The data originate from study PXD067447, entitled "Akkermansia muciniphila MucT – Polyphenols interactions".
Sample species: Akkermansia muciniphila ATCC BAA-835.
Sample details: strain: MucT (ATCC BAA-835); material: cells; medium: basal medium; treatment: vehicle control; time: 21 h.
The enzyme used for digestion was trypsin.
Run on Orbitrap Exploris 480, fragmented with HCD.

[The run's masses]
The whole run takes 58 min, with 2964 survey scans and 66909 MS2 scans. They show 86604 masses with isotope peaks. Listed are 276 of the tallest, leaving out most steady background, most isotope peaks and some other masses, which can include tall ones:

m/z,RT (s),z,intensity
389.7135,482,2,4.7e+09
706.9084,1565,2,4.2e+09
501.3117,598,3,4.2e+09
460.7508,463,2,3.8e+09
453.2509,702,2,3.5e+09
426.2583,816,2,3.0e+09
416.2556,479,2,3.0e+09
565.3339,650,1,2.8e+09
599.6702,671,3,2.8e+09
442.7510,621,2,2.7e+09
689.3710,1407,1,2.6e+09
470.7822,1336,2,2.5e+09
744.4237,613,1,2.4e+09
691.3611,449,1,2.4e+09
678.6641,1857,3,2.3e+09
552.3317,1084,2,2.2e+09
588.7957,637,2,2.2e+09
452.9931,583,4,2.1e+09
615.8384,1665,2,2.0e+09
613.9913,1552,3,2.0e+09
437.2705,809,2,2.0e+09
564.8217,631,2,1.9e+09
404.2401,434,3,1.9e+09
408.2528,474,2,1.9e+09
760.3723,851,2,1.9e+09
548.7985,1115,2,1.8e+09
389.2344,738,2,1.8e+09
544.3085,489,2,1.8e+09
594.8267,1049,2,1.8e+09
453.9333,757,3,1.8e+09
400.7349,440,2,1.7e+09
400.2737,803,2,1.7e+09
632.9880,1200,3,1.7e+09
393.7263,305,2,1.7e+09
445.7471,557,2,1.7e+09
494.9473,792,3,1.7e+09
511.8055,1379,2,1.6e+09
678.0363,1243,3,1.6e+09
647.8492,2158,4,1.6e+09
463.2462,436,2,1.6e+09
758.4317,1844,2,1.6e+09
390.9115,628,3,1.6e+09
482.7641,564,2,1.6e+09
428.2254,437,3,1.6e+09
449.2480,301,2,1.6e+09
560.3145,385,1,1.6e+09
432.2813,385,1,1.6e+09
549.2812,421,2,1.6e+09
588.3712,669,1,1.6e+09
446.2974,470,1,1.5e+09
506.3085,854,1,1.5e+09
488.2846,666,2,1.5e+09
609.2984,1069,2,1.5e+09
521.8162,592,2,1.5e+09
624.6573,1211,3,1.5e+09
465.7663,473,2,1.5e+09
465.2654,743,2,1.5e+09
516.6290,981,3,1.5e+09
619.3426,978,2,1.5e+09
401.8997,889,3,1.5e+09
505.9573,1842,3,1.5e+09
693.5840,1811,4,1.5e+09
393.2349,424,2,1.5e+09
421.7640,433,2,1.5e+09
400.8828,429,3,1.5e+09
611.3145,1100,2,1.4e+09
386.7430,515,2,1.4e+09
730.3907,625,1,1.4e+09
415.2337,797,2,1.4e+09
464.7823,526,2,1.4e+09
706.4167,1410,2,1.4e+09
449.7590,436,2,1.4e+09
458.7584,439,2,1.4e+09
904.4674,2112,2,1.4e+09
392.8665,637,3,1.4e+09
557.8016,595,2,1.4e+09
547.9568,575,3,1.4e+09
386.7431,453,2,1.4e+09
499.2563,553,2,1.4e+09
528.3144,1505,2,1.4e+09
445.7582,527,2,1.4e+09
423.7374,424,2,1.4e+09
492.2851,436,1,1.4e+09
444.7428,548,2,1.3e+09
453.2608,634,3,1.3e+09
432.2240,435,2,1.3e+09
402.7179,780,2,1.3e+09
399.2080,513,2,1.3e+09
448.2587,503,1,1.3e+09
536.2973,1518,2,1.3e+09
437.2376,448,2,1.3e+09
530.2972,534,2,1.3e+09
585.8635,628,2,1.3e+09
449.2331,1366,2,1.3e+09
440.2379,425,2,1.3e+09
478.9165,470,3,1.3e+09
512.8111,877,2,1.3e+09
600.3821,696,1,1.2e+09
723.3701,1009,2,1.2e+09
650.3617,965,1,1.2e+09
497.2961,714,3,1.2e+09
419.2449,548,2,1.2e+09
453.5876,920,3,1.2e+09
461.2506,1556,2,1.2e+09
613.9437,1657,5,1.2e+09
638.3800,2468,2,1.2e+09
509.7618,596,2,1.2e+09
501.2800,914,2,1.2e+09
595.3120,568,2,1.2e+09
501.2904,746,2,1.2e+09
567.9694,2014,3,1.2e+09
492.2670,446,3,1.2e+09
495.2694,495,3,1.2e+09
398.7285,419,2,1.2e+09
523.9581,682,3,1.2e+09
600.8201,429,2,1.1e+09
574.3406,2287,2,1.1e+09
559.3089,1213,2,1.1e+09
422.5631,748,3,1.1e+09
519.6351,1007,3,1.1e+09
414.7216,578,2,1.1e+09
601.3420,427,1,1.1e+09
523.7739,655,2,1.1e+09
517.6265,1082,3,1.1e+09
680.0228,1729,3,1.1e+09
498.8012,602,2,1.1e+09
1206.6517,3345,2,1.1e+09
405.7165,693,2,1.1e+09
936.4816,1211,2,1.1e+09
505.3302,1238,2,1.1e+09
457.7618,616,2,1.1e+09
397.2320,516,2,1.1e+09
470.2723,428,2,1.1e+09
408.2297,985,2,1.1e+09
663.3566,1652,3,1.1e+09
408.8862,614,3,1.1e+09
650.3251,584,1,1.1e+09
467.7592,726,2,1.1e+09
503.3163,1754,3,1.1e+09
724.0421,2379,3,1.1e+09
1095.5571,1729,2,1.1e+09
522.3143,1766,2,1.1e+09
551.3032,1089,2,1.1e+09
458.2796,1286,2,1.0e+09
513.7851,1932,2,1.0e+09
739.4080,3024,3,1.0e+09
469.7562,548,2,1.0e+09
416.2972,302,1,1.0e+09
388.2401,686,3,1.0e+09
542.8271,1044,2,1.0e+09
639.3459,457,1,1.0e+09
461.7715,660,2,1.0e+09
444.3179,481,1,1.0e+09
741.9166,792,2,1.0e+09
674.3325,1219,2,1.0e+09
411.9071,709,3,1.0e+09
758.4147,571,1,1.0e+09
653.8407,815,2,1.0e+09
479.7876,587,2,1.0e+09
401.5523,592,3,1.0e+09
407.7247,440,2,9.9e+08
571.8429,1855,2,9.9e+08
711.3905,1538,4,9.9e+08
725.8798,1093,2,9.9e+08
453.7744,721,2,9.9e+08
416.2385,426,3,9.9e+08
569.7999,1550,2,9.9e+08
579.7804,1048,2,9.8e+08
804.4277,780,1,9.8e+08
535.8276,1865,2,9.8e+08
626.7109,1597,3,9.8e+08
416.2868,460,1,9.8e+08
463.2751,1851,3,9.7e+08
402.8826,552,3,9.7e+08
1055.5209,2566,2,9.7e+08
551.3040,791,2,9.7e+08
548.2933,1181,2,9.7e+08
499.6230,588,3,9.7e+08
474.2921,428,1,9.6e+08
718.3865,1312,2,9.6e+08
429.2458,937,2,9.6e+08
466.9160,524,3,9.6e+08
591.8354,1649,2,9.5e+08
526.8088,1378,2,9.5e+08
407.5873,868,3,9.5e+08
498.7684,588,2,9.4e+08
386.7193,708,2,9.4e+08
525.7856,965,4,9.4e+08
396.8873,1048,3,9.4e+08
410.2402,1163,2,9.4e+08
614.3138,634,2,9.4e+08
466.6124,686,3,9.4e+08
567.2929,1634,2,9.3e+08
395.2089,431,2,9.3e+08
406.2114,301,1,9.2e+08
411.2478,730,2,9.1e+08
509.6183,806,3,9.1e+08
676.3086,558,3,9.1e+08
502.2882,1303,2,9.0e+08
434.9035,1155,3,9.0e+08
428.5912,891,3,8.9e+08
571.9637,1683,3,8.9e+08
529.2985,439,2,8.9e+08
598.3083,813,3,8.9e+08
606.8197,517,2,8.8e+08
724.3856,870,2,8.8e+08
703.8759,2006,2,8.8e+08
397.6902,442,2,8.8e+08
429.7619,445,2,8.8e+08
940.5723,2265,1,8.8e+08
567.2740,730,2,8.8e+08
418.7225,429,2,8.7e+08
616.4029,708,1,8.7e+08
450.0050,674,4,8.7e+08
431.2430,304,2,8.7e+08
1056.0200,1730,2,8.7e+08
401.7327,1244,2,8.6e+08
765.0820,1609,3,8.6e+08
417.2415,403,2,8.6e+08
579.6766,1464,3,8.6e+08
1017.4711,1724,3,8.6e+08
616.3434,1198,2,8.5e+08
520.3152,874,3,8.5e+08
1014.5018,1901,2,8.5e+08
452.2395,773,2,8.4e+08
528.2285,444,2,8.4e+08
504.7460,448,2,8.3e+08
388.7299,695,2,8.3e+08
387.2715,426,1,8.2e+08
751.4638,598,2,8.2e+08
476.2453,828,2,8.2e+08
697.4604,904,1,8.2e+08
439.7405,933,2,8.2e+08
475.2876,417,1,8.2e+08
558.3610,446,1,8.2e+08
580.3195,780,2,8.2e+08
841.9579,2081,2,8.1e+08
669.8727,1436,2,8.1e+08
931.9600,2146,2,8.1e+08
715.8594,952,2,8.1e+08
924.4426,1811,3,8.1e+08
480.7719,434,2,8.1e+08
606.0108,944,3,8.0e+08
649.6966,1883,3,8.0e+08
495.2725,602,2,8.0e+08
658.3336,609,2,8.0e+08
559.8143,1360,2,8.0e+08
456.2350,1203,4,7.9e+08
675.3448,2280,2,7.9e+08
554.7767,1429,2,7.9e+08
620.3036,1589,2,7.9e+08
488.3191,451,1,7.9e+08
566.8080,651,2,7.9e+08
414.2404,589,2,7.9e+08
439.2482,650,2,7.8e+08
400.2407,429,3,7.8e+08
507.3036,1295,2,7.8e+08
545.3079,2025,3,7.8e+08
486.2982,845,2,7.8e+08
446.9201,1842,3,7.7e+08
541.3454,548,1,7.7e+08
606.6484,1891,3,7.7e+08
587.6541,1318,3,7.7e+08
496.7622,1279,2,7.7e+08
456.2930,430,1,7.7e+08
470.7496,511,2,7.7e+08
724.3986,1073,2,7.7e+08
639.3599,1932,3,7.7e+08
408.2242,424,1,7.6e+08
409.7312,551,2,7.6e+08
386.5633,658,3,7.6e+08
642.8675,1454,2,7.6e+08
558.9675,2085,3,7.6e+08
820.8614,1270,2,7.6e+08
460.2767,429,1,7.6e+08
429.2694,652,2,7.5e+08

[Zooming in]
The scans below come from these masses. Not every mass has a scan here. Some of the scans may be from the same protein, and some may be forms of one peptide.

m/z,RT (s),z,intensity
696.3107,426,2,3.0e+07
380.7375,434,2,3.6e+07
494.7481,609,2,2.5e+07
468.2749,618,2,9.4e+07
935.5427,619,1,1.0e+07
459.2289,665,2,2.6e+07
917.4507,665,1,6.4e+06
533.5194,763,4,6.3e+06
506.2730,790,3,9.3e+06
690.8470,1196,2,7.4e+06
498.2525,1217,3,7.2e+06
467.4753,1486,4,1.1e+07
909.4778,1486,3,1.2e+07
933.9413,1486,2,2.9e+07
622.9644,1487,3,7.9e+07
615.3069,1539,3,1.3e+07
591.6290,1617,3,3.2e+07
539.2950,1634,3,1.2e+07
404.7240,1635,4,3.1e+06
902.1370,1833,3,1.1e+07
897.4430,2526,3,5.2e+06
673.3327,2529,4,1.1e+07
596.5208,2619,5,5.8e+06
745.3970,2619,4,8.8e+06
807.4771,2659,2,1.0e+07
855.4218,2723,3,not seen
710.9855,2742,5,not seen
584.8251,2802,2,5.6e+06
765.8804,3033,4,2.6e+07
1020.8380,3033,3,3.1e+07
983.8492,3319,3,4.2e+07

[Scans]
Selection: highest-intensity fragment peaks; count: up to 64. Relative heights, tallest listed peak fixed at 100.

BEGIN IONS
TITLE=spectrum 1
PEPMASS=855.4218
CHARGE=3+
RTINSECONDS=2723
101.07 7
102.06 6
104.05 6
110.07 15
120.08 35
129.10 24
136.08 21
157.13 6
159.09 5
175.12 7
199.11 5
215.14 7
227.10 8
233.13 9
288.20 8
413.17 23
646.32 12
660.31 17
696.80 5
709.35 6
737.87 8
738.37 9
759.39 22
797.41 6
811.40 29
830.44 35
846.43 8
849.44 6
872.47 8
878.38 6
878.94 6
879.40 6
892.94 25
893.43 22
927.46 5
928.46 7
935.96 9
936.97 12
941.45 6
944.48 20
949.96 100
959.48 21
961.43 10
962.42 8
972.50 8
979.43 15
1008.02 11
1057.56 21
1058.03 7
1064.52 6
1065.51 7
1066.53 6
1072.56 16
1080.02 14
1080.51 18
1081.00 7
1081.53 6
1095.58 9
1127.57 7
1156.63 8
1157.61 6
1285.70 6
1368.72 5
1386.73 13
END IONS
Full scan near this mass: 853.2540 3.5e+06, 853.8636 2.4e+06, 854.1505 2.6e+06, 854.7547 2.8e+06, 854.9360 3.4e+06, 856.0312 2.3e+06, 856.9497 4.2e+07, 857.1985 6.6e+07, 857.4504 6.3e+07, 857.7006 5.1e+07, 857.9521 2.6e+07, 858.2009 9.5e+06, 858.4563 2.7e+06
Interpreted peaks: 102.06 -> immonium E, 110.07 -> immonium H, 120.08 -> immonium F, 136.08 -> immonium Y, 175.12 -> y1, 199.11 -> TP internal, 227.10 -> PE internal, 288.20 -> y2, 413.17 -> PEAD internal, 646.32 -> y5, 759.39 -> y6, 830.44 -> y7, 878.38 -> b8, 941.45 -> y8-18, 949.96 -> b18-18^2, 959.48 -> y8, 961.43 -> b9-18, 979.43 -> b9, 1072.56 -> y9, 1080.51 -> b20^2
First choice: SSYHAANFTPEADVLEAINEDLR via the M+2 peak
Estimated confidence: 90%
From: Lipoyl synthase (lipA, B2UR33)

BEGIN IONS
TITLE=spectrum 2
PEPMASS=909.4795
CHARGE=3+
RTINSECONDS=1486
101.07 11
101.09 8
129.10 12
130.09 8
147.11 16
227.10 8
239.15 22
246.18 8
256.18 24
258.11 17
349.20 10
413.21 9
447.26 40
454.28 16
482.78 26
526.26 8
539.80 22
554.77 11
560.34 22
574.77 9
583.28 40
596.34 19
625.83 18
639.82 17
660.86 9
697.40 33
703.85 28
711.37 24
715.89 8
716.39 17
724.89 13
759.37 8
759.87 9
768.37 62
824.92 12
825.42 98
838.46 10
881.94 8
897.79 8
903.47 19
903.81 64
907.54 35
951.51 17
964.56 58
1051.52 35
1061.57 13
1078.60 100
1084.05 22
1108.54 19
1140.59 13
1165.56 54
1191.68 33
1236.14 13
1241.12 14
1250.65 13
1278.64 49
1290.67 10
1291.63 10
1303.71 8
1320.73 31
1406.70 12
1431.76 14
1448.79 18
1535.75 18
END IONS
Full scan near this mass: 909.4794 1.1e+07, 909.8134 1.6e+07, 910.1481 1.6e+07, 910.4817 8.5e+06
Interpreted peaks: -
First choice: no reliable match

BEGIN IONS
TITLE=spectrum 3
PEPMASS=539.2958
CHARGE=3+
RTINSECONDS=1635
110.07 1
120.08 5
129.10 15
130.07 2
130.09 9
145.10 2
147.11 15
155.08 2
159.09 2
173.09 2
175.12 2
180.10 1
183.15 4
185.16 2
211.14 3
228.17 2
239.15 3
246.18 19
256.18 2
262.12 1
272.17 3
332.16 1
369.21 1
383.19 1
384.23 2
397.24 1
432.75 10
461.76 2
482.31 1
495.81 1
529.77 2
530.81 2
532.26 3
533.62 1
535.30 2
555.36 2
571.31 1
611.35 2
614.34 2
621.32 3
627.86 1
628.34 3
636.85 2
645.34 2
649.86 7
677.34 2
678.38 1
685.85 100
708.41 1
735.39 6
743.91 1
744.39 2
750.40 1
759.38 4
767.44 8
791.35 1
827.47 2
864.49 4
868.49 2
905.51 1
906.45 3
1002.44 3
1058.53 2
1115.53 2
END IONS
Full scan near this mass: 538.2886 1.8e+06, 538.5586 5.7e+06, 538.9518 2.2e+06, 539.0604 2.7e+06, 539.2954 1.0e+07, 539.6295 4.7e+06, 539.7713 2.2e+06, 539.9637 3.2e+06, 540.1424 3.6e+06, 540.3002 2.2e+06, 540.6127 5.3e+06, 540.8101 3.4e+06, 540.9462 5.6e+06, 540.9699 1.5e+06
Interpreted peaks: 120.08 -> b2-17^2, 129.10 -> y1-18, 130.09 -> y1-17, 147.11 -> y1, 159.09 -> immonium W, 183.15 -> LP-28 internal, 211.14 -> LP internal, 228.17 -> y2-18, 239.15 -> b2-17, 246.18 -> y2, 256.18 -> b2, 397.24 -> b7^2, 461.76 -> b8^2, 533.62 -> precursor-17^3, 535.30 -> b9^2, 628.34 -> b10^2, 685.85 -> b11^2, 735.39 -> b12^2, 750.40 -> y12-17^2
First choice: VRLPNGREFWDVK
Estimated confidence: 99%
From: Lipoyl synthase (lipA, B2UR33)

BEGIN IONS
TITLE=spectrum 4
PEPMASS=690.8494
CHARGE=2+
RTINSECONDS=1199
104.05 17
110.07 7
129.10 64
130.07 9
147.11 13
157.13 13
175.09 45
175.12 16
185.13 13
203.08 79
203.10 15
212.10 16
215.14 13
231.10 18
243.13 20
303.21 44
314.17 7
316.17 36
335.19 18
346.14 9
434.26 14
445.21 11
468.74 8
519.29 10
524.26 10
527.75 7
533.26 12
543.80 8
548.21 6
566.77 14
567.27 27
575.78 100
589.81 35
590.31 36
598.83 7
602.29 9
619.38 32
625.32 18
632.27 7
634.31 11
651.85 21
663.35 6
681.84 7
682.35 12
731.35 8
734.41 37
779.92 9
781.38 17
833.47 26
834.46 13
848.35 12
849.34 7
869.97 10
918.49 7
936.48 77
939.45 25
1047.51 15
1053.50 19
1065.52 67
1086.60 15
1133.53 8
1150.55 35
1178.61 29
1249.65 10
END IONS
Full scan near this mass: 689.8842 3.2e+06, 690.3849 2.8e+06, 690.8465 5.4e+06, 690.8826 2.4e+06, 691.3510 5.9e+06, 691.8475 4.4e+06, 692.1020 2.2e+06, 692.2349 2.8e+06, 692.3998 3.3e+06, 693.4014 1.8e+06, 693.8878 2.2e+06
Interpreted peaks: 104.05 -> immonium M, 129.10 -> y1-18, 147.11 -> y1, 157.13 -> AL-28 internal, 175.09 -> a2, 185.13 -> AL internal, 203.08 -> b2, 215.14 -> LE-28 internal, 243.13 -> LE internal, 314.17 -> ALE internal, 316.17 -> b3, 335.19 -> y3, 346.14 -> LEC internal, 434.26 -> y4, 445.21 -> b4, 468.74 -> y9^2, 524.26 -> y10-18^2, 533.26 -> y10^2, 548.21 -> b5, 567.27 -> b11^2, 589.81 -> y11^2, 590.31 -> y11^2 M+1, 619.38 -> y6, 625.32 -> y12^2, 681.84 -> precursor-18^2, 734.41 -> y7, 833.47 -> y8, 936.48 -> y9, 1047.51 -> y10-18, 1065.52 -> y10, 1133.53 -> b11, 1178.61 -> y11, 1249.65 -> y12
First choice: MALECVDGKVSTK
Estimated confidence: 99%
From: Lipoyl synthase (lipA, B2UR33)

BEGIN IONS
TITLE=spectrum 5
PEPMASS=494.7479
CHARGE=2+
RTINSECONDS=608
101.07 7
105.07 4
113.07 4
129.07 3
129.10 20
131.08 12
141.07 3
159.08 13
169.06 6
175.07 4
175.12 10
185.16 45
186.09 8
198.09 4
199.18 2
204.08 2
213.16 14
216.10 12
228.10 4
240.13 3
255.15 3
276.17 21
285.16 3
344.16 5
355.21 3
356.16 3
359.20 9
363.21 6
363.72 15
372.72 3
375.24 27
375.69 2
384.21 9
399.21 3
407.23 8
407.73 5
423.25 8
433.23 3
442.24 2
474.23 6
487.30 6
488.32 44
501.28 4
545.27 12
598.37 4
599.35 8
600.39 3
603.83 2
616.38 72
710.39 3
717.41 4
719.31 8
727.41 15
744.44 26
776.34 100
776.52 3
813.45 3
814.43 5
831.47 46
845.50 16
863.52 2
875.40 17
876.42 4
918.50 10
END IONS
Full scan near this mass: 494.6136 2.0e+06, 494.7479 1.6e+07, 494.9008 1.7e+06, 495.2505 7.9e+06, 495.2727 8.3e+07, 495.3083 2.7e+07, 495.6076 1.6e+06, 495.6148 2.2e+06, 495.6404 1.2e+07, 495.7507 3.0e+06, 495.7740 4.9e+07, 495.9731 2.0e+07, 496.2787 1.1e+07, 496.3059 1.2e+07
Interpreted peaks: 175.12 -> y1, 185.16 -> a2, 213.16 -> b2, 255.15 -> y2-17, 359.20 -> y3, 474.23 -> y4, 545.27 -> y5, 719.31 -> y6, 776.34 -> y7, 875.40 -> y8
First choice: IVGC[Propionamide]ADSPR
Estimated confidence: 90%
From: Thioredoxin family protein (Amuc_0852, B2UQF0)

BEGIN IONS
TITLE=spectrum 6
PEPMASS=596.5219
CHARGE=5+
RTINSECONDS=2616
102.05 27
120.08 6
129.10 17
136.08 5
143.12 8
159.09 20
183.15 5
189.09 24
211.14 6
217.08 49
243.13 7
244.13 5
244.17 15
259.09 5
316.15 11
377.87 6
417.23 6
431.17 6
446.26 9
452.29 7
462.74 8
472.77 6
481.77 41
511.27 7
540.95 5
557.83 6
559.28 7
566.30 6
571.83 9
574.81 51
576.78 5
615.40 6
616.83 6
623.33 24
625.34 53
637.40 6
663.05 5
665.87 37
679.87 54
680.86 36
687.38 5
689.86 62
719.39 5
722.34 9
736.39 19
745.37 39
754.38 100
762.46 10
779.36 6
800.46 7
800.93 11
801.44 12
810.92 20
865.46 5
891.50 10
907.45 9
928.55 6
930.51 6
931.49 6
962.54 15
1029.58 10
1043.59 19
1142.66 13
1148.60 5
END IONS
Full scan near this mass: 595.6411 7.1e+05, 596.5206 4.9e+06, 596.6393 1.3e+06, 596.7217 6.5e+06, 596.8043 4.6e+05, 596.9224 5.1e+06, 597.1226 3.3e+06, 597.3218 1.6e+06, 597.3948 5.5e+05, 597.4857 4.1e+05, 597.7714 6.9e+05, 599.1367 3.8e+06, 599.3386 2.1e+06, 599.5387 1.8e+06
Interpreted peaks: 102.05 -> immonium E, 120.08 -> immonium F, 129.10 -> y1-18, 136.08 -> immonium Y, 159.09 -> immonium W, 183.15 -> PL-28 internal, 189.09 -> a2, 211.14 -> PL internal, 217.08 -> b2, 243.13 -> IE internal, 244.13 -> DK internal, 244.17 -> y2, 259.09 -> EE internal, 316.15 -> b3, 417.23 -> y10^3, 431.17 -> b4, 446.26 -> y7^2, 452.29 -> PLAGI internal, 472.77 -> y8-18^2, 481.77 -> y8^2, 540.95 -> y13^3, 559.28 -> b5, 566.30 -> y9-17^2, 574.81 -> y9^2, 615.40 -> y5, 616.83 -> y10-17^2, 623.33 -> b12^2, 625.34 -> y10^2, 679.87 -> b13^2, 680.86 -> y11-18^2, 689.86 -> y11^2, 722.34 -> b6, 745.37 -> y12-18^2, 754.38 -> y12^2, 762.46 -> y6, 779.36 -> b7, 800.93 -> b15^2, 810.92 -> y13^2, 865.46 -> b16^2, 891.50 -> y7, 907.45 -> b8, 931.49 -> y16^2, 962.54 -> y8
First choice: SEVDKYGKPLAGIIEETWAEFSRKPK
Estimated confidence: 99%
From: Thioredoxin family protein (Amuc_0852, B2UQF0)

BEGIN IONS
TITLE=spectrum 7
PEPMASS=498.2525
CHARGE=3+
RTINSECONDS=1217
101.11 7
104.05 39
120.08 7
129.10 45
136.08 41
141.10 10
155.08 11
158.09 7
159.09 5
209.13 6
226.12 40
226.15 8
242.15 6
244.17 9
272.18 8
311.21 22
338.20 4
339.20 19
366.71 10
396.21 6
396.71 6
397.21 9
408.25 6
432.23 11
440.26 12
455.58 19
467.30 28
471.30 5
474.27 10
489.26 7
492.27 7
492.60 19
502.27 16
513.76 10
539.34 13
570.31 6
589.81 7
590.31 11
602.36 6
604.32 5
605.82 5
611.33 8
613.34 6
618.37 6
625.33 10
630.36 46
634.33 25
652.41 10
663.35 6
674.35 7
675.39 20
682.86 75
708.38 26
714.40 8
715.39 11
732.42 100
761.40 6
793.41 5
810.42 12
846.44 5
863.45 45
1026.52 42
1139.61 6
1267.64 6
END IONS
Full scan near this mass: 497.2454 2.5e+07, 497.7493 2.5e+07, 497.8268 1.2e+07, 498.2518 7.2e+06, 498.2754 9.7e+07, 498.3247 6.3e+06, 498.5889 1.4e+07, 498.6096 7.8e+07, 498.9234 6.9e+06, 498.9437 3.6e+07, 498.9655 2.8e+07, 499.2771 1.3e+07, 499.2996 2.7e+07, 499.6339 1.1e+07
Interpreted peaks: -
First choice: no peptide assigned
Part of the spectrum fits: KPGAIYMGGFRAPK, charge 3, m/z 498.28; its peaks: 226.15 -> b2, 244.17 -> y2, 467.30 -> b5, 471.30 -> y4, 618.37 -> y5, 630.36 -> b6, 675.39 -> y6, 732.42 -> y7, 761.40 -> b7, 863.45 -> y8, 1026.52 -> y9, 1139.61 -> y10

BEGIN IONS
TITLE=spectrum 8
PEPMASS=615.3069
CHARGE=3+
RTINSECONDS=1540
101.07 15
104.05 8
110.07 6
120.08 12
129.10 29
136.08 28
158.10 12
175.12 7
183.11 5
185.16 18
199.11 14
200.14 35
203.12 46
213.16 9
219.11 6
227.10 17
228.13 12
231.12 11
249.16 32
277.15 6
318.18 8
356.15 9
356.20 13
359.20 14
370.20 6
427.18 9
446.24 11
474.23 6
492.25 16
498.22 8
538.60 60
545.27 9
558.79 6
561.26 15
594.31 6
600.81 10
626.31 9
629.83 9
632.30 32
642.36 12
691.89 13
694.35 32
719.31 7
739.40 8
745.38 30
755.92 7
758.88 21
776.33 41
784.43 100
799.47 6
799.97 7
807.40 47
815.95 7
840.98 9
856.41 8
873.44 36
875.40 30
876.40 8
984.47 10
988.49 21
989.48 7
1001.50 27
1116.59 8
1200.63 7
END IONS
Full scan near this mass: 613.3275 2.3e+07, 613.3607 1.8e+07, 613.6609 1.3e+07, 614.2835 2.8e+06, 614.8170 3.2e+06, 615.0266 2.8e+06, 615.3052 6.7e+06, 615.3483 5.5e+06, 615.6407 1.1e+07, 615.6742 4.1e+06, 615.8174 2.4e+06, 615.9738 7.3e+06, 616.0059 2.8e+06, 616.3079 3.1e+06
Against scan 5, this peptide measures about 855.42 Da heavier. Shared peaks include that scan's y1, y3, y4, y5, y6, y7 and y8.
Interpreted peaks: 104.05 -> immonium M, 175.12 -> y1, 203.12 -> a2, 231.12 -> b2, 356.15 -> PEE internal, 359.20 -> y3, 427.18 -> PEEA internal, 474.23 -> y4, 498.22 -> PEEAA internal, 538.60 -> y15^3, 545.27 -> y5, 558.79 -> y10^2, 594.31 -> y11^2, 626.31 -> PEEAAK internal, 629.83 -> y12^2, 694.35 -> y13^2, 719.31 -> y6, 758.88 -> y14^2, 776.33 -> y7, 807.40 -> y15^2, 875.40 -> y8, 988.49 -> y9, 1116.59 -> y10
First choice: MVPEEAAKIVGC[Propionamide]ADSPR
Estimated confidence: 90%
From: Thioredoxin family protein (Amuc_0852, B2UQF0)

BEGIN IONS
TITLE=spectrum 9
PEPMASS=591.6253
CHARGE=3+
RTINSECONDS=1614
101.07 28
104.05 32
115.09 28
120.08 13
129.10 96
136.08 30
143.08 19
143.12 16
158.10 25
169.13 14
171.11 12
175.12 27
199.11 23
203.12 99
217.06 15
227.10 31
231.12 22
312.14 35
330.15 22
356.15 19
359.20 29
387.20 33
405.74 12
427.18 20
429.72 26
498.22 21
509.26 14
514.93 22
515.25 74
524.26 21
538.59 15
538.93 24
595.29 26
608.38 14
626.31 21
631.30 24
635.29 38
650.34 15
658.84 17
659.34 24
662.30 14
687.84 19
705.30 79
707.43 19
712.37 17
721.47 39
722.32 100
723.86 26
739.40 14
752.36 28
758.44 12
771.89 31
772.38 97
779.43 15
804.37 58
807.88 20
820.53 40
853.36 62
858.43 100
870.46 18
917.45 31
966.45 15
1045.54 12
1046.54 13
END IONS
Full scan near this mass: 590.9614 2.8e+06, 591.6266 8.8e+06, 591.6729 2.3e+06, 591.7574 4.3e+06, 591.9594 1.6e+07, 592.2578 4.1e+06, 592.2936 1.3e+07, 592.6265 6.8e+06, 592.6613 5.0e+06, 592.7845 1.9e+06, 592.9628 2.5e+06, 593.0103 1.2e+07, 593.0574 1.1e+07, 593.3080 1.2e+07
Relative to scan 8, the neutral mass is about 71.04 Da lighter. Shared peaks include scan 8's b2, y1 and y3. Moved by the same mass, divided by the ion's charge: that scan's y7 to 705.30, y8 to 804.37, y9 to 917.45, y10 to 1045.54, y13^2 to 658.84.
Interpreted peaks: 104.05 -> immonium M, 175.12 -> y1, 203.12 -> a2, 231.12 -> b2, 356.15 -> PEE internal, 359.20 -> y3, 427.18 -> PEEA internal, 498.22 -> PEEAA internal, 514.93 -> y15^3, 626.31 -> PEEAAK internal, 650.34 -> b13^2, 658.84 -> y13^2, 659.34 -> y13^2 M+1, 705.30 -> y7, 771.89 -> y15^2, 804.37 -> y8, 917.45 -> y9, 1045.54 -> y10, 1046.54 -> y10 M+1
First choice: MVPEEAAKIVGCADSPR
Estimated confidence: 99%
From: Thioredoxin family protein (Amuc_0852, B2UQF0)

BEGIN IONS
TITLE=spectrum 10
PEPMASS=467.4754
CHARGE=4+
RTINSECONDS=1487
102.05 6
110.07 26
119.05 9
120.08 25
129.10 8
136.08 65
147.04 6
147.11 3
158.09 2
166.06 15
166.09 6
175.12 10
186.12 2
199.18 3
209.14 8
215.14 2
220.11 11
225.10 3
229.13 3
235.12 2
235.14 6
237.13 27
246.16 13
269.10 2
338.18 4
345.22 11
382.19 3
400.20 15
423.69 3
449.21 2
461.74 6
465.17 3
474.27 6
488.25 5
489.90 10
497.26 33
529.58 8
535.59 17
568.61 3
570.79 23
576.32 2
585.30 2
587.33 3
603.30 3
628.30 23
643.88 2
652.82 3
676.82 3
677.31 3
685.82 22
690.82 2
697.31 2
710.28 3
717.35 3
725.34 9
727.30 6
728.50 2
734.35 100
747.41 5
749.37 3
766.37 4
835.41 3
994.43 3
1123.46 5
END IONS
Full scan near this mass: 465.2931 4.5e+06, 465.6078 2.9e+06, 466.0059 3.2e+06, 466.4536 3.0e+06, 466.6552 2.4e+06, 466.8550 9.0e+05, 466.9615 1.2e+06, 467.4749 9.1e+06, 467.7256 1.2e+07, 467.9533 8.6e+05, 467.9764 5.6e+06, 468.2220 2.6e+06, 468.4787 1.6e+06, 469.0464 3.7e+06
Interpreted peaks: 102.05 -> immonium E, 110.07 -> immonium H, 120.08 -> immonium F, 136.08 -> immonium Y, 158.09 -> y1-17, 175.12 -> y1, 209.14 -> VH-28 internal, 229.13 -> y2-17, 235.14 -> a2, 237.13 -> VH internal, 246.16 -> y2, 345.22 -> y3, 382.19 -> b3-18, 400.20 -> b3, 449.21 -> RYE internal, 461.74 -> y7^2, 465.17 -> HPDD internal, 474.27 -> y4, 488.25 -> y8-18^2, 489.90 -> y12^3, 535.59 -> y13^3, 568.61 -> y14^3, 570.79 -> y9^2, 585.30 -> y5-18, 603.30 -> y5, 628.30 -> y10^2, 676.82 -> y11-18^2, 677.31 -> y11-17^2, 685.82 -> y11^2, 697.31 -> b11^2, 725.34 -> y12-18^2, 727.30 -> b6, 734.35 -> y12^2, 766.37 -> y6
First choice: YVHPDDFARYEEVAR
Estimated confidence: 99%
From: Lipoyl synthase (lipA, B2UR33)

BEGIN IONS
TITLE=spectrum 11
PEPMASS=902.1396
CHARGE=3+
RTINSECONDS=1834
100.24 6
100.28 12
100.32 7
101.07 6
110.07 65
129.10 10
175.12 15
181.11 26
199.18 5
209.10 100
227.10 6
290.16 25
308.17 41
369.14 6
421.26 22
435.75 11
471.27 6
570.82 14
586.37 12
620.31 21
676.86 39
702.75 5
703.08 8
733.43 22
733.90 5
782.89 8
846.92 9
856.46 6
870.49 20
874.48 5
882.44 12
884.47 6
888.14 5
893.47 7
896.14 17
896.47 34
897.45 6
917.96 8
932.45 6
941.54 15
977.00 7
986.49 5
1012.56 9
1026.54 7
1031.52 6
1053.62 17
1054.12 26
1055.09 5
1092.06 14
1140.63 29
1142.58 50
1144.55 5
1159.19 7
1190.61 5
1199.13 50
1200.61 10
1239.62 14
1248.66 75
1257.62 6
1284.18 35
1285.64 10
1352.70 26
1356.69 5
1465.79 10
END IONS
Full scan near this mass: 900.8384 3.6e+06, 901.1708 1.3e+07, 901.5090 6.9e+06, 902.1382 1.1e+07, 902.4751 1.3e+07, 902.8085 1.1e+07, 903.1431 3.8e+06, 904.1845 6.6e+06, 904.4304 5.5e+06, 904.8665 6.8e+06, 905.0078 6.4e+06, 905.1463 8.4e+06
Interpreted peaks: 101.07 -> immonium Q, 110.07 -> immonium H, 175.12 -> y1, 181.11 -> a2, 209.10 -> b2, 290.16 -> b3-18, 308.17 -> b3, 421.26 -> b4, 435.75 -> y7^2, 471.27 -> y8^2, 570.82 -> y11^2, 586.37 -> y5, 620.31 -> b11^2, 676.86 -> b12^2, 733.43 -> y6, 782.89 -> b14^2, 846.92 -> b16^2, 856.46 -> y24^3, 870.49 -> y7, 882.44 -> b17^2, 896.14 -> precursor-18^3, 896.47 -> precursor-17^3, 917.96 -> b18^2, 941.54 -> y8, 977.00 -> y18^2, 986.49 -> b19^2, 1012.56 -> y9, 1026.54 -> y19^2, 1092.06 -> y20^2, 1140.63 -> y11, 1142.58 -> y21^2, 1190.61 -> y22-17^2, 1199.13 -> y22^2, 1200.61 -> b23-17^2, 1239.62 -> b11, 1248.66 -> y23^2, 1284.18 -> y24^2, 1352.70 -> b12, 1465.79 -> y14
First choice: HAVITMVTRDDLPDGAAAHFAQVIR
Estimated confidence: 99%
From: Lipoyl synthase (lipA, B2UR33)

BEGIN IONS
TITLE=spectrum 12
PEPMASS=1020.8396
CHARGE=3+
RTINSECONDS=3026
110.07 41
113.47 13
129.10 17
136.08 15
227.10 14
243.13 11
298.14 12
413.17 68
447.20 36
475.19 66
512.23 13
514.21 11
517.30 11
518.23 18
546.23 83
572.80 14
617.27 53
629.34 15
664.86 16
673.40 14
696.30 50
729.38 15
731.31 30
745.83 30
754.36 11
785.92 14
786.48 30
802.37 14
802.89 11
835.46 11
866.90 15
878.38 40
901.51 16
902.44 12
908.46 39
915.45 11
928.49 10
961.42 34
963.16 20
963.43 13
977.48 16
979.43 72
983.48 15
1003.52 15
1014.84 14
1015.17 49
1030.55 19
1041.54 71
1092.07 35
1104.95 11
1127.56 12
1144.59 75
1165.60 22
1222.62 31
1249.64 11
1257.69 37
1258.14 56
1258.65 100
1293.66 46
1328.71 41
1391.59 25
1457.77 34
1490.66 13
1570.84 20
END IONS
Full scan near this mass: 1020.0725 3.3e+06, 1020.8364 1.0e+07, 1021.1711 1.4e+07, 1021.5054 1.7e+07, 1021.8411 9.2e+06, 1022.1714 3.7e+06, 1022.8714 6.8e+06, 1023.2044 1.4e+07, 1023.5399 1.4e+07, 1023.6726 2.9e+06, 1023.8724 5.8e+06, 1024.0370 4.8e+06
Interpreted peaks: 110.07 -> immonium H, 136.08 -> immonium Y, 227.10 -> PE internal, 243.13 -> y2-18, 298.14 -> PEA internal, 413.17 -> PEAD internal, 447.20 -> a4, 475.19 -> b4, 512.23 -> PEADV internal, 517.30 -> y5, 546.23 -> b5, 572.80 -> y10^2, 617.27 -> b6, 629.34 -> y11^2, 664.86 -> y12^2, 673.40 -> y6, 696.30 -> b13^2, 729.38 -> y13^2, 731.31 -> b7, 745.83 -> b14^2, 785.92 -> y14^2, 786.48 -> y7, 802.37 -> b15^2, 835.46 -> y15^2, 866.90 -> b16^2, 878.38 -> b8, 901.51 -> y8, 908.46 -> y25^3, 928.49 -> y17^2, 961.42 -> b9-18, 979.43 -> b9, 1014.84 -> precursor-18^3, 1015.17 -> precursor-17^3, 1030.55 -> y9, 1041.54 -> y19^2, 1092.07 -> y20^2, 1127.56 -> y10-17, 1144.59 -> y10, 1165.60 -> y21^2, 1222.62 -> y22^2, 1249.64 -> y23-17^2, 1257.69 -> y11, 1258.14 -> y23^2, 1258.65 -> y23^2 M+1, 1293.66 -> y24^2, 1328.71 -> y12, 1391.59 -> b13, 1457.77 -> y13, 1490.66 -> b14, 1570.84 -> y14
First choice: SSYHAANFTPEADVLEAINEDLRKAGEL
Estimated confidence: 99%
From: Lipoyl synthase (lipA, B2UR33)

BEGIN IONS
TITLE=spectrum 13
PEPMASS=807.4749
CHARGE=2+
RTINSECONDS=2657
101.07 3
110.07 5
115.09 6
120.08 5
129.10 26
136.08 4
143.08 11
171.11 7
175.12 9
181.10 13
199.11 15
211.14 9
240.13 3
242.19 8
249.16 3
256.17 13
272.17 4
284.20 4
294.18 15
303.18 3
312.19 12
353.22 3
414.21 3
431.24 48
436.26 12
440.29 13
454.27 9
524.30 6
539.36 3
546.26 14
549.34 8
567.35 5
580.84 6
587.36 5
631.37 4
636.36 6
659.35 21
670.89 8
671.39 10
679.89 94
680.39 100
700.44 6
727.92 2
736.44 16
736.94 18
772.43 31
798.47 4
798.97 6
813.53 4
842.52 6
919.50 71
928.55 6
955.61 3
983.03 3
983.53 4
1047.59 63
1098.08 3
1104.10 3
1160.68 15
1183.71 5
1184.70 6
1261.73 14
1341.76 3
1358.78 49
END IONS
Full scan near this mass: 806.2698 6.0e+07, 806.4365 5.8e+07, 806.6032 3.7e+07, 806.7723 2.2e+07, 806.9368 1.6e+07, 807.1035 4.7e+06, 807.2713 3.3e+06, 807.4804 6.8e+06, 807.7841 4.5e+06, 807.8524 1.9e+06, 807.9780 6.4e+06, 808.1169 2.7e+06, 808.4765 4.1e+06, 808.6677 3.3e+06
Interpreted peaks: -
First choice: unknown

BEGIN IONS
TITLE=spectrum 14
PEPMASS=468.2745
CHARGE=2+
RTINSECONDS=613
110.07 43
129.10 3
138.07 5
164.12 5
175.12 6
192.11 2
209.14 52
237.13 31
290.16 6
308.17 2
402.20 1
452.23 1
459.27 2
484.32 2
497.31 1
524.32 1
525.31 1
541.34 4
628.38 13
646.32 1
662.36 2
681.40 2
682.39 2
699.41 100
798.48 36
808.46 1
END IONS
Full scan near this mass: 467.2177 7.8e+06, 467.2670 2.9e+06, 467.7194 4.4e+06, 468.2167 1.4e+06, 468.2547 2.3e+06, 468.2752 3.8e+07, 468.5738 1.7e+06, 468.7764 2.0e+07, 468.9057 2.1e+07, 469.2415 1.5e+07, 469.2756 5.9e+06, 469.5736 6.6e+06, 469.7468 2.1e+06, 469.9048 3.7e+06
Interpreted peaks: 110.07 -> immonium H, 175.12 -> y1, 209.14 -> a2, 237.13 -> b2, 290.16 -> b3-18, 308.17 -> b3, 452.23 -> b5, 459.27 -> precursor-18^2, 484.32 -> y4, 524.32 -> y5-17, 541.34 -> y5, 628.38 -> y6, 662.36 -> b7, 681.40 -> y7-18, 682.39 -> y7-17, 699.41 -> y7, 798.48 -> y8
First choice: HVASGPLVR
Estimated confidence: 99%
From: Lipoyl synthase (lipA, B2UR33)

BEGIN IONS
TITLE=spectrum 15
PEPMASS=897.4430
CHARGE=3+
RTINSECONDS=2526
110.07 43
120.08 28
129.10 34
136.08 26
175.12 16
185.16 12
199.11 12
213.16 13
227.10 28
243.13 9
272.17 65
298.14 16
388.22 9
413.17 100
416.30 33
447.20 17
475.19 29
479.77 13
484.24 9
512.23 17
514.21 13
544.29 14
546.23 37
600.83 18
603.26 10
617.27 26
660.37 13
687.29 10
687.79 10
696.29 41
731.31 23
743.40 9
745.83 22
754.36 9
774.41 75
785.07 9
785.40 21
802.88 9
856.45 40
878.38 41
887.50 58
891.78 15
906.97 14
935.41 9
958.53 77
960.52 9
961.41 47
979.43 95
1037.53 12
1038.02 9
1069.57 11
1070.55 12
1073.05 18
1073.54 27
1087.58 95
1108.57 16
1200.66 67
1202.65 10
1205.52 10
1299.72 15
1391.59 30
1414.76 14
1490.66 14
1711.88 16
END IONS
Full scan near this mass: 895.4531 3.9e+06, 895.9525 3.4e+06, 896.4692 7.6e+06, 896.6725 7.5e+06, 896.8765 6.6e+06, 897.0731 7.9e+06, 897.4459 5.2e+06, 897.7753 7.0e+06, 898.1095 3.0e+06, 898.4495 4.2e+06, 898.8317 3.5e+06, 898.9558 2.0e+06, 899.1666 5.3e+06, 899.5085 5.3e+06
Relative to scan 12, this peptide measures about 370.19 Da lighter. Shared peaks include that scan's b6, b7, b8, b9, b13, b13^2, b14 and b14^2. Moved by the same mass: that scan's y7 to 416.30 (y3 here), y9 to 660.37 (y5 here), y10 to 774.41 (y6 here), y11 to 887.50 (y7 here), y12 to 958.53 (y8 here).
Interpreted peaks: 110.07 -> immonium H, 120.08 -> immonium F, 129.10 -> y1-18, 136.08 -> immonium Y, 185.16 -> VL-28 internal, 199.11 -> TP internal, 213.16 -> VL internal, 227.10 -> PE internal, 243.13 -> LE internal, 298.14 -> PEA internal, 413.17 -> PEAD internal, 416.30 -> y3, 447.20 -> a4, 475.19 -> b4, 479.77 -> y8^2, 512.23 -> PEADV internal, 544.29 -> y9^2, 546.23 -> b5, 600.83 -> y10^2, 603.26 -> b11^2, 617.27 -> b6, 660.37 -> y5, 687.29 -> b13-18^2, 687.79 -> b13-18^2 M+1, 696.29 -> b13^2, 731.31 -> b7, 743.40 -> y13^2, 745.83 -> b14^2, 774.41 -> y6, 785.07 -> y21^3, 785.40 -> y21^3 M+1, 856.45 -> y15^2, 878.38 -> b8, 887.50 -> y7, 906.97 -> y16^2, 958.53 -> y8, 961.41 -> b9-18, 979.43 -> b9, 1037.53 -> y18^2, 1069.57 -> y9-18, 1070.55 -> y9-17, 1073.05 -> y19^2, 1073.54 -> y19^2 M+1, 1087.58 -> y9, 1108.57 -> y20^2, 1200.66 -> y10, 1205.52 -> b11, 1299.72 -> y11, 1391.59 -> b13, 1414.76 -> y12, 1490.66 -> b14, 1711.88 -> y15
First choice: SSYHAANFTPEADVLEAINEDLRK
Estimated confidence: 99%
From: Lipoyl synthase (lipA, B2UR33)

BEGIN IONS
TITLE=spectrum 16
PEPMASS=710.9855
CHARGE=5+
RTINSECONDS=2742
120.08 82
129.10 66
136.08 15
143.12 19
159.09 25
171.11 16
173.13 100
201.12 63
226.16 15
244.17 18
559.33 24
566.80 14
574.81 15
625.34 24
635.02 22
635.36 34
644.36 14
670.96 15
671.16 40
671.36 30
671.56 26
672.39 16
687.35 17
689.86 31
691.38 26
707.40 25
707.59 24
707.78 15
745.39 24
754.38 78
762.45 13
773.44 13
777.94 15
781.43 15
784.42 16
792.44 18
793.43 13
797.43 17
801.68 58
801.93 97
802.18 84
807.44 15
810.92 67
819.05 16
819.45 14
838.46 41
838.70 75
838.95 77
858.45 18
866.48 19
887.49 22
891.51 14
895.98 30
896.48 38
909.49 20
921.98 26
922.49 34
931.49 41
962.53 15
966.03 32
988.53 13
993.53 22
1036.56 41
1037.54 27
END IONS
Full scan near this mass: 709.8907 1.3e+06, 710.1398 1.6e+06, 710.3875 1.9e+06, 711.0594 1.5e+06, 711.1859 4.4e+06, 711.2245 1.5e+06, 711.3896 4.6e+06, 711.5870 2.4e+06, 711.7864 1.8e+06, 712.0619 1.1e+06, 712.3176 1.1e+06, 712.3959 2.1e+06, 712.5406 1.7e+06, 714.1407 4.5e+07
Relative to scan 6, the neutral mass is about 572.32 Da heavier. Shared peaks include scan 6's y7, y8, y9^2, y10^2, y11^2, y12^2, y13^2 and y16^2. Shifted by that mass, divided by the ion's charge: that scan's b12^2 to 909.49 (b17^2 here), b13^2 to 966.03 (b18^2 here).
Interpreted peaks: 120.08 -> immonium F, 129.10 -> y1-18, 136.08 -> immonium Y, 143.12 -> GI-28 internal, 159.09 -> immonium W, 171.11 -> GI internal, 173.13 -> a2, 201.12 -> b2, 226.16 -> y2-18, 244.17 -> y2, 574.81 -> y9^2, 625.34 -> y10^2, 644.36 -> b18^3, 670.96 -> y29^5, 671.16 -> y29^5 M+1, 671.36 -> y29^5 M+2, 671.56 -> y29^5 M+3, 689.86 -> y11^2, 691.38 -> y18^3, 707.59 -> precursor-17^5, 754.38 -> y12^2, 762.45 -> y6, 807.44 -> y21^3, 810.92 -> y13^2, 858.45 -> y14-18^2, 891.51 -> y7, 895.98 -> y15^2, 896.48 -> y15^2 M+1, 909.49 -> b17^2, 922.49 -> y16-18^2, 931.49 -> y16^2, 962.53 -> y8, 966.03 -> b18^2, 993.53 -> y26^3, 1036.56 -> y18^2
First choice: SLFPKSEVDKYGKPLAGIIEETWAEFSRKPK
Estimated confidence: 99%
From: Thioredoxin family protein (Amuc_0852, B2UQF0)

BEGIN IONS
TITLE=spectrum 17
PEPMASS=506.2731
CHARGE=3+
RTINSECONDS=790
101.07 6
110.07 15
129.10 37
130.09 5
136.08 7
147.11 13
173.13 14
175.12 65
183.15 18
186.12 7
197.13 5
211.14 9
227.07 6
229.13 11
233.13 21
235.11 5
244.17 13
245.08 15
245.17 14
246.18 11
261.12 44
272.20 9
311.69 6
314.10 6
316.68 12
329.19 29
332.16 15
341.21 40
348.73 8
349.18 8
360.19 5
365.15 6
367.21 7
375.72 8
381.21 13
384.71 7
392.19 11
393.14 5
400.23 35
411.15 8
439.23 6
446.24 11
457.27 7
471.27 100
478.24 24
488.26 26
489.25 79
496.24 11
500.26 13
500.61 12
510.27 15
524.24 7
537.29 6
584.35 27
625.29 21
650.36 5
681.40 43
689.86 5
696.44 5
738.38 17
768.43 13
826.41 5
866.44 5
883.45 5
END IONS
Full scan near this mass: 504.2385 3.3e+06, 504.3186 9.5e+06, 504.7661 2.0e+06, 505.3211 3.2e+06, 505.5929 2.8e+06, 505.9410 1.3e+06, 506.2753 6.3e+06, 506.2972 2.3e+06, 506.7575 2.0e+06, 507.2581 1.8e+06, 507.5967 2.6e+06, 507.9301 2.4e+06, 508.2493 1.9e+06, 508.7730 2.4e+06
Interpreted peaks: 101.07 -> immonium Q, 110.07 -> immonium H, 136.08 -> immonium Y, 175.12 -> y1, 316.68 -> b5-18^2, 439.23 -> y3, 500.26 -> precursor-17^3, 510.27 -> y4, 537.29 -> b4, 625.29 -> y5, 738.38 -> y6, 866.44 -> y7
First choice: HRDKLQLDAYTR via the M+1 peak
Estimated confidence: 80%

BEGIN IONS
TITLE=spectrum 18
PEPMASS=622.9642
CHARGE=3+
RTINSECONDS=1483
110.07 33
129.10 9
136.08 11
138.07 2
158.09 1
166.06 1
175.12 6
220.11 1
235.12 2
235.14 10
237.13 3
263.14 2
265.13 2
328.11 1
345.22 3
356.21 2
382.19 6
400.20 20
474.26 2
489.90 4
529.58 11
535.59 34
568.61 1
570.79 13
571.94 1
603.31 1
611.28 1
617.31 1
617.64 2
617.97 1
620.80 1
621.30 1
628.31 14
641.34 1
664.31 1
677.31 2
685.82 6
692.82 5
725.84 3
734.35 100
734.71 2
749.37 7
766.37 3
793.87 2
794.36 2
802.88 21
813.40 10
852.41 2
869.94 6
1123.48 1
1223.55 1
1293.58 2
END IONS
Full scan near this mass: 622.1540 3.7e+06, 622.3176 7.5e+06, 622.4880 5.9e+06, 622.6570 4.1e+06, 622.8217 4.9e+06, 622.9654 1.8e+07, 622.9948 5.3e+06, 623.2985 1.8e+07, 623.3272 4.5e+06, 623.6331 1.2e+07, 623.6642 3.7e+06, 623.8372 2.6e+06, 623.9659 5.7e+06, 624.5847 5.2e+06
The same neutral mass as scan 10, in a different charge state and at about the same time. Recurring here: scan 10's y6, y9^2, y10^2, y11^2, y12^2, y12^3, y13^3 and y14^3.
Interpreted peaks: 110.07 -> immonium H, 136.08 -> immonium Y, 158.09 -> y1-17, 175.12 -> y1, 235.12 -> HP internal, 235.14 -> a2, 237.13 -> VH internal, 263.14 -> b2, 328.11 -> PDD internal, 345.22 -> y3, 382.19 -> b3-18, 400.20 -> b3, 474.26 -> y4, 489.90 -> y12^3, 535.59 -> y13^3, 568.61 -> y14^3, 570.79 -> y9^2, 603.31 -> y5, 628.31 -> y10^2, 677.31 -> y11-17^2, 685.82 -> y11^2, 725.84 -> y12-17^2, 734.35 -> y12^2, 766.37 -> y6, 793.87 -> y13-18^2, 794.36 -> y13-17^2, 802.88 -> y13^2, 852.41 -> y14^2
First choice: YVHPDDFARYEEVAR
Estimated confidence: 99%
From: Lipoyl synthase (lipA, B2UR33)

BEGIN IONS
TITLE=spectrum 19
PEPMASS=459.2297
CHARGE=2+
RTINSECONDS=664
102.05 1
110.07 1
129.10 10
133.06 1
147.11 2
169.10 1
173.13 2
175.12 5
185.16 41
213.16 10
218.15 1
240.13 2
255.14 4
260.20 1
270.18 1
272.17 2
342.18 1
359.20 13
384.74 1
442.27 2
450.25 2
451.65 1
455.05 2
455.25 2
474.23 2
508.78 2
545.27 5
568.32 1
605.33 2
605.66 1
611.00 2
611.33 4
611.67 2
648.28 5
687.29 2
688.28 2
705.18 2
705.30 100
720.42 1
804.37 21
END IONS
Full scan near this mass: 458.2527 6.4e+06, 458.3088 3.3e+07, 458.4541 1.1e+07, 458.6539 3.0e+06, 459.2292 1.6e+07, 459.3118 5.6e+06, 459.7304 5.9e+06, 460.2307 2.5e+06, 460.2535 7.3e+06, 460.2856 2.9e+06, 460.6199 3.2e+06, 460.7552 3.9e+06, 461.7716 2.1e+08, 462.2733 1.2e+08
Against scan 5, the neutral mass is about 71.04 Da lighter. Shared peaks include that scan's b2, y1, y3, y4 and y5. Shifted by that mass: scan 5's y6 to 648.28, y7 to 705.30, y8 to 804.37.
Interpreted peaks: 175.12 -> y1, 185.16 -> a2, 213.16 -> b2, 255.14 -> y2-17, 270.18 -> b3, 272.17 -> y2, 342.18 -> y3-17, 359.20 -> y3, 474.23 -> y4, 545.27 -> y5, 648.28 -> y6, 687.29 -> y7-18, 688.28 -> y7-17, 705.30 -> y7, 804.37 -> y8
First choice: IVGCADSPR
Estimated confidence: 99%
From: Thioredoxin family protein (Amuc_0852, B2UQF0)

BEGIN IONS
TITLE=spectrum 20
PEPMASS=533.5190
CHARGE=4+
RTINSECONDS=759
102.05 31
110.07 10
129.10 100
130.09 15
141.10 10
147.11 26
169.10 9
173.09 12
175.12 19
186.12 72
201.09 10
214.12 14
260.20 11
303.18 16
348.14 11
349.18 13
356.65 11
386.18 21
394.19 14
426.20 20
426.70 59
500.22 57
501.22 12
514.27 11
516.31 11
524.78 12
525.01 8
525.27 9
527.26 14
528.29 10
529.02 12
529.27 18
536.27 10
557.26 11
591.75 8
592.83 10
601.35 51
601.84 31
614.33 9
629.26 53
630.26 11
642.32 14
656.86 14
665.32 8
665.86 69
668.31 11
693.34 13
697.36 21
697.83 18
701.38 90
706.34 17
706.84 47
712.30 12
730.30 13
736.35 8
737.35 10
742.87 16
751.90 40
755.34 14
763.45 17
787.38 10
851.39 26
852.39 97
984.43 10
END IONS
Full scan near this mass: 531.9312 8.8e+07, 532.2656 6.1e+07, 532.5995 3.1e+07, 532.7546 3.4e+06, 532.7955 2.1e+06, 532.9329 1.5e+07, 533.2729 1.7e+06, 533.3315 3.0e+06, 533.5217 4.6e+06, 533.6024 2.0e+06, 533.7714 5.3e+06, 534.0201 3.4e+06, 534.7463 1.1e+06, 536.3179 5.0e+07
Interpreted peaks: 102.05 -> immonium E, 129.10 -> y1-18, 130.09 -> y1-17, 147.11 -> y1, 260.20 -> y2, 356.65 -> b6-18^2, 386.18 -> b3, 500.22 -> b4, 529.02 -> precursor-18^4, 529.27 -> precursor-18^4 M+1, 592.83 -> y10-17^2, 629.26 -> b5, 656.86 -> y11-18^2, 665.86 -> y11^2, 701.38 -> y12^2, 712.30 -> b6-18, 751.90 -> y13^2
First choice: RNDNETAEGTERKPSWIK
Estimated confidence: 90%
From: Lipoyl synthase (lipA, B2UR33)

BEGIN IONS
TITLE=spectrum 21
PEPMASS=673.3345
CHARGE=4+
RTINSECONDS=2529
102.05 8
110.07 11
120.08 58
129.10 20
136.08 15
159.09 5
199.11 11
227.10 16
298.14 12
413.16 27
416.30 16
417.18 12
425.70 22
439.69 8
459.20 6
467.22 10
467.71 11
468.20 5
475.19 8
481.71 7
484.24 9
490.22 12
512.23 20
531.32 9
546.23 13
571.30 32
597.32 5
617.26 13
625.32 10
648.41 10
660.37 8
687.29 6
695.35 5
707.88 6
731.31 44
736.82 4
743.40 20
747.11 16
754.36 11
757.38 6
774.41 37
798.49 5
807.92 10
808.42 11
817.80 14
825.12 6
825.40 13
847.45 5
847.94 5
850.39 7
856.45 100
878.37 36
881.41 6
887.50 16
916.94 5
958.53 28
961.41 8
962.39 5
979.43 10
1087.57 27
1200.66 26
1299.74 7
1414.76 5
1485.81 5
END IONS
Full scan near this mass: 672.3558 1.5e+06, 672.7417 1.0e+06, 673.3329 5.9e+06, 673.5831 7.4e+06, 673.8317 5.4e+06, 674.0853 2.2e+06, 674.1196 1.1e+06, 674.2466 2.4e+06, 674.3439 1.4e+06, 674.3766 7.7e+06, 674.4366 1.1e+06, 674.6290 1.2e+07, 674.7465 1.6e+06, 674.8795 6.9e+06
Same neutral mass as scan 15, in a different charge state and at about the same time. The peaks in common include that scan's y7, y8, y9, y10, y11, y12, y13^2 and y15^2.
Interpreted peaks: 102.05 -> immonium E, 110.07 -> immonium H, 120.08 -> immonium F, 129.10 -> y1-18, 136.08 -> immonium Y, 199.11 -> TP internal, 227.10 -> PE internal, 298.14 -> PEA internal, 413.16 -> PEAD internal, 416.30 -> y3, 439.69 -> b8^2, 459.20 -> SYHA internal, 475.19 -> b4, 481.71 -> b9-17^2, 490.22 -> b9^2, 512.23 -> PEADV internal, 531.32 -> y4, 546.23 -> b5, 571.30 -> y15^3, 617.26 -> b6, 625.32 -> PEADVL internal, 660.37 -> y5, 687.29 -> b13-18^2, 707.88 -> y12^2, 731.31 -> b7, 736.82 -> b14-18^2, 743.40 -> y13^2, 757.38 -> y6-17, 774.41 -> y6, 807.92 -> y14^2, 808.42 -> y14^2 M+1, 847.45 -> y15-18^2, 847.94 -> y15-17^2, 850.39 -> a8, 856.45 -> y15^2, 878.37 -> b8, 887.50 -> y7, 958.53 -> y8, 961.41 -> b9-18, 962.39 -> b9-17, 979.43 -> b9, 1087.57 -> y9, 1200.66 -> y10, 1299.74 -> y11, 1414.76 -> y12, 1485.81 -> y13
First choice: SSYHAANFTPEADVLEAINEDLRK
Estimated confidence: 99%
From: Lipoyl synthase (lipA, B2UR33)

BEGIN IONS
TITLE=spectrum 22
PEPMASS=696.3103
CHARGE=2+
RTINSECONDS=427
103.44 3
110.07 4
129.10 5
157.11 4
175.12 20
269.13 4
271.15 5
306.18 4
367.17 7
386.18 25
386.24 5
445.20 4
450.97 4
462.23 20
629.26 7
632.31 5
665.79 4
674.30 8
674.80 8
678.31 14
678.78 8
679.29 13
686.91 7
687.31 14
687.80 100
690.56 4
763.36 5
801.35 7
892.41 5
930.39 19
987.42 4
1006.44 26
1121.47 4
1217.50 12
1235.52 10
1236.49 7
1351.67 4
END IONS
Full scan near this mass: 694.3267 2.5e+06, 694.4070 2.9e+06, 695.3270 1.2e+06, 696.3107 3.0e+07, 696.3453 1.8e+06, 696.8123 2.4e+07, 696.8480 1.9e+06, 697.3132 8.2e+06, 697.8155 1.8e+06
Interpreted peaks: 157.11 -> y1-18, 175.12 -> y1, 271.15 -> b2, 386.18 -> b3, 445.20 -> y4-17, 462.23 -> y4, 629.26 -> b5, 687.31 -> precursor-18^2, 687.80 -> precursor-17^2, 763.36 -> y7, 801.35 -> b7, 892.41 -> y8, 930.39 -> b8, 987.42 -> b9, 1006.44 -> y9, 1121.47 -> y10, 1217.50 -> b11, 1235.52 -> y11
First choice: RNDNETAEGTER
Estimated confidence: 99%
From: Lipoyl synthase (lipA, B2UR33)

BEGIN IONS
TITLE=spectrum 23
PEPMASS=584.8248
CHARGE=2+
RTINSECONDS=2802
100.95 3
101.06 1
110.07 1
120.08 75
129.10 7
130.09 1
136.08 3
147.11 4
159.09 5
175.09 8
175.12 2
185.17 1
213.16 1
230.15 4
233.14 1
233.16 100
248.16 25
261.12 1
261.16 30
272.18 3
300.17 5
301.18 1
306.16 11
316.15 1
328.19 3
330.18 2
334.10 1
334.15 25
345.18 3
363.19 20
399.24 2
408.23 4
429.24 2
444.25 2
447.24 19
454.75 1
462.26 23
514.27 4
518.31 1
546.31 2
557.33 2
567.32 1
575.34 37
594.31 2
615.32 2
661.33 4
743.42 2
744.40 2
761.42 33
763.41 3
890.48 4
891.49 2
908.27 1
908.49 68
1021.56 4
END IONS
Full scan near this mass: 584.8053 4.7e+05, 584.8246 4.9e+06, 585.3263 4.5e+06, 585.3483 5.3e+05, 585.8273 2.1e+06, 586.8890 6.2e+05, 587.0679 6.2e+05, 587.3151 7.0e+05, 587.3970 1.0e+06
Interpreted peaks: 120.08 -> immonium F, 129.10 -> y1-18, 130.09 -> y1-17, 147.11 -> y1, 159.09 -> immonium W, 185.17 -> LV-28 internal, 213.16 -> LV internal, 230.15 -> y2-18, 233.16 -> a2, 248.16 -> y2, 261.16 -> b2, 272.18 -> WL-28 internal, 300.17 -> WL internal, 306.16 -> FW-28 internal, 328.19 -> LVD internal, 334.15 -> FW internal, 345.18 -> y3-18, 363.19 -> y3, 399.24 -> WLV internal, 408.23 -> b3, 429.24 -> LVDT internal, 444.25 -> y4-18, 447.24 -> IFW internal, 454.75 -> y7^2, 462.26 -> y4, 514.27 -> WLVD internal, 546.31 -> FWLV internal, 557.33 -> y5-18, 575.34 -> y5, 594.31 -> b4, 761.42 -> y6, 890.48 -> y7-18, 908.49 -> y7, 1021.56 -> y8
First choice: FIFWLVDTK
Estimated confidence: 99%
From: Thioredoxin family protein (Amuc_0852, B2UQF0)

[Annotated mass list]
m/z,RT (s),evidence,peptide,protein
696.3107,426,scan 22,RNDNETAEGTER,lipA
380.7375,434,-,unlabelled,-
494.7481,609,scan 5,IVGC[Propionamide]ADSPR,Thioredoxin family protein (B2UQF0)
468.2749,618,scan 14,HVASGPLVR,lipA
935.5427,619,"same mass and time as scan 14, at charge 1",HVASGPLVR,lipA
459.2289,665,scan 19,IVGCADSPR,Thioredoxin family protein (B2UQF0)
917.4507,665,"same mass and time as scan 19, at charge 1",IVGCADSPR,Thioredoxin family protein (B2UQF0)
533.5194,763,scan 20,RNDNETAEGTERKPSWIK,lipA
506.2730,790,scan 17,HRDKLQLDAYTR via the M+1 peak (uncertain),-
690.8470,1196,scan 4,MALECVDGKVSTK,lipA
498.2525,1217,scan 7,unlabelled,-
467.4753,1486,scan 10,YVHPDDFARYEEVAR,lipA
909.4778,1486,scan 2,unlabelled,-
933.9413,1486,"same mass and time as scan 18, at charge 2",YVHPDDFARYEEVAR,lipA
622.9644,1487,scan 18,YVHPDDFARYEEVAR,lipA
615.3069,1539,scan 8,MVPEEAAKIVGC[Propionamide]ADSPR,Thioredoxin family protein (B2UQF0)
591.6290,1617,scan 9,MVPEEAAKIVGCADSPR,Thioredoxin family protein (B2UQF0)
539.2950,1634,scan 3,VRLPNGREFWDVK,lipA
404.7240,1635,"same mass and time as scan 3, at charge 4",VRLPNGREFWDVK,lipA
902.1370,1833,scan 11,HAVITMVTRDDLPDGAAAHFAQVIR,lipA
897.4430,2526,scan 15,SSYHAANFTPEADVLEAINEDLRK,lipA
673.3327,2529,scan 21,SSYHAANFTPEADVLEAINEDLRK,lipA
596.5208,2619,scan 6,SEVDKYGKPLAGIIEETWAEFSRKPK,Thioredoxin family protein (B2UQF0)
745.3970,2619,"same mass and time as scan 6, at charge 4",SEVDKYGKPLAGIIEETWAEFSRKPK,Thioredoxin family protein (B2UQF0)
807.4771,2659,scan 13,unlabelled,-
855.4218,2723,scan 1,SSYHAANFTPEADVLEAINEDLR via the M+2 peak,lipA
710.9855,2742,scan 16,SLFPKSEVDKYGKPLAGIIEETWAEFSRKPK,Thioredoxin family protein (B2UQF0)
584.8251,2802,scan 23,FIFWLVDTK,Thioredoxin family protein (B2UQF0)
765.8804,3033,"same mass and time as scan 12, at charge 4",SSYHAANFTPEADVLEAINEDLRKAGEL,lipA
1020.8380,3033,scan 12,SSYHAANFTPEADVLEAINEDLRKAGEL,lipA
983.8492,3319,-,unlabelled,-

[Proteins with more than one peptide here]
- Scans 1, 3, 4, 10, 11, 12, 14, 15, 18, 20, 21 and 22: 10 peptides of Lipoyl synthase (lipA, B2UR33). These scans cover residues 4-34, 108-132, 197-209, 256-270 and 276-312 of its 312 residues.
- Scans 5, 6, 8, 9, 16, 19 and 23: 5 peptides of Thioredoxin family protein (Amuc_0852, B2UQF0). These scans cover residues 98-106, 120-136 and 160-190 of its 190 residues.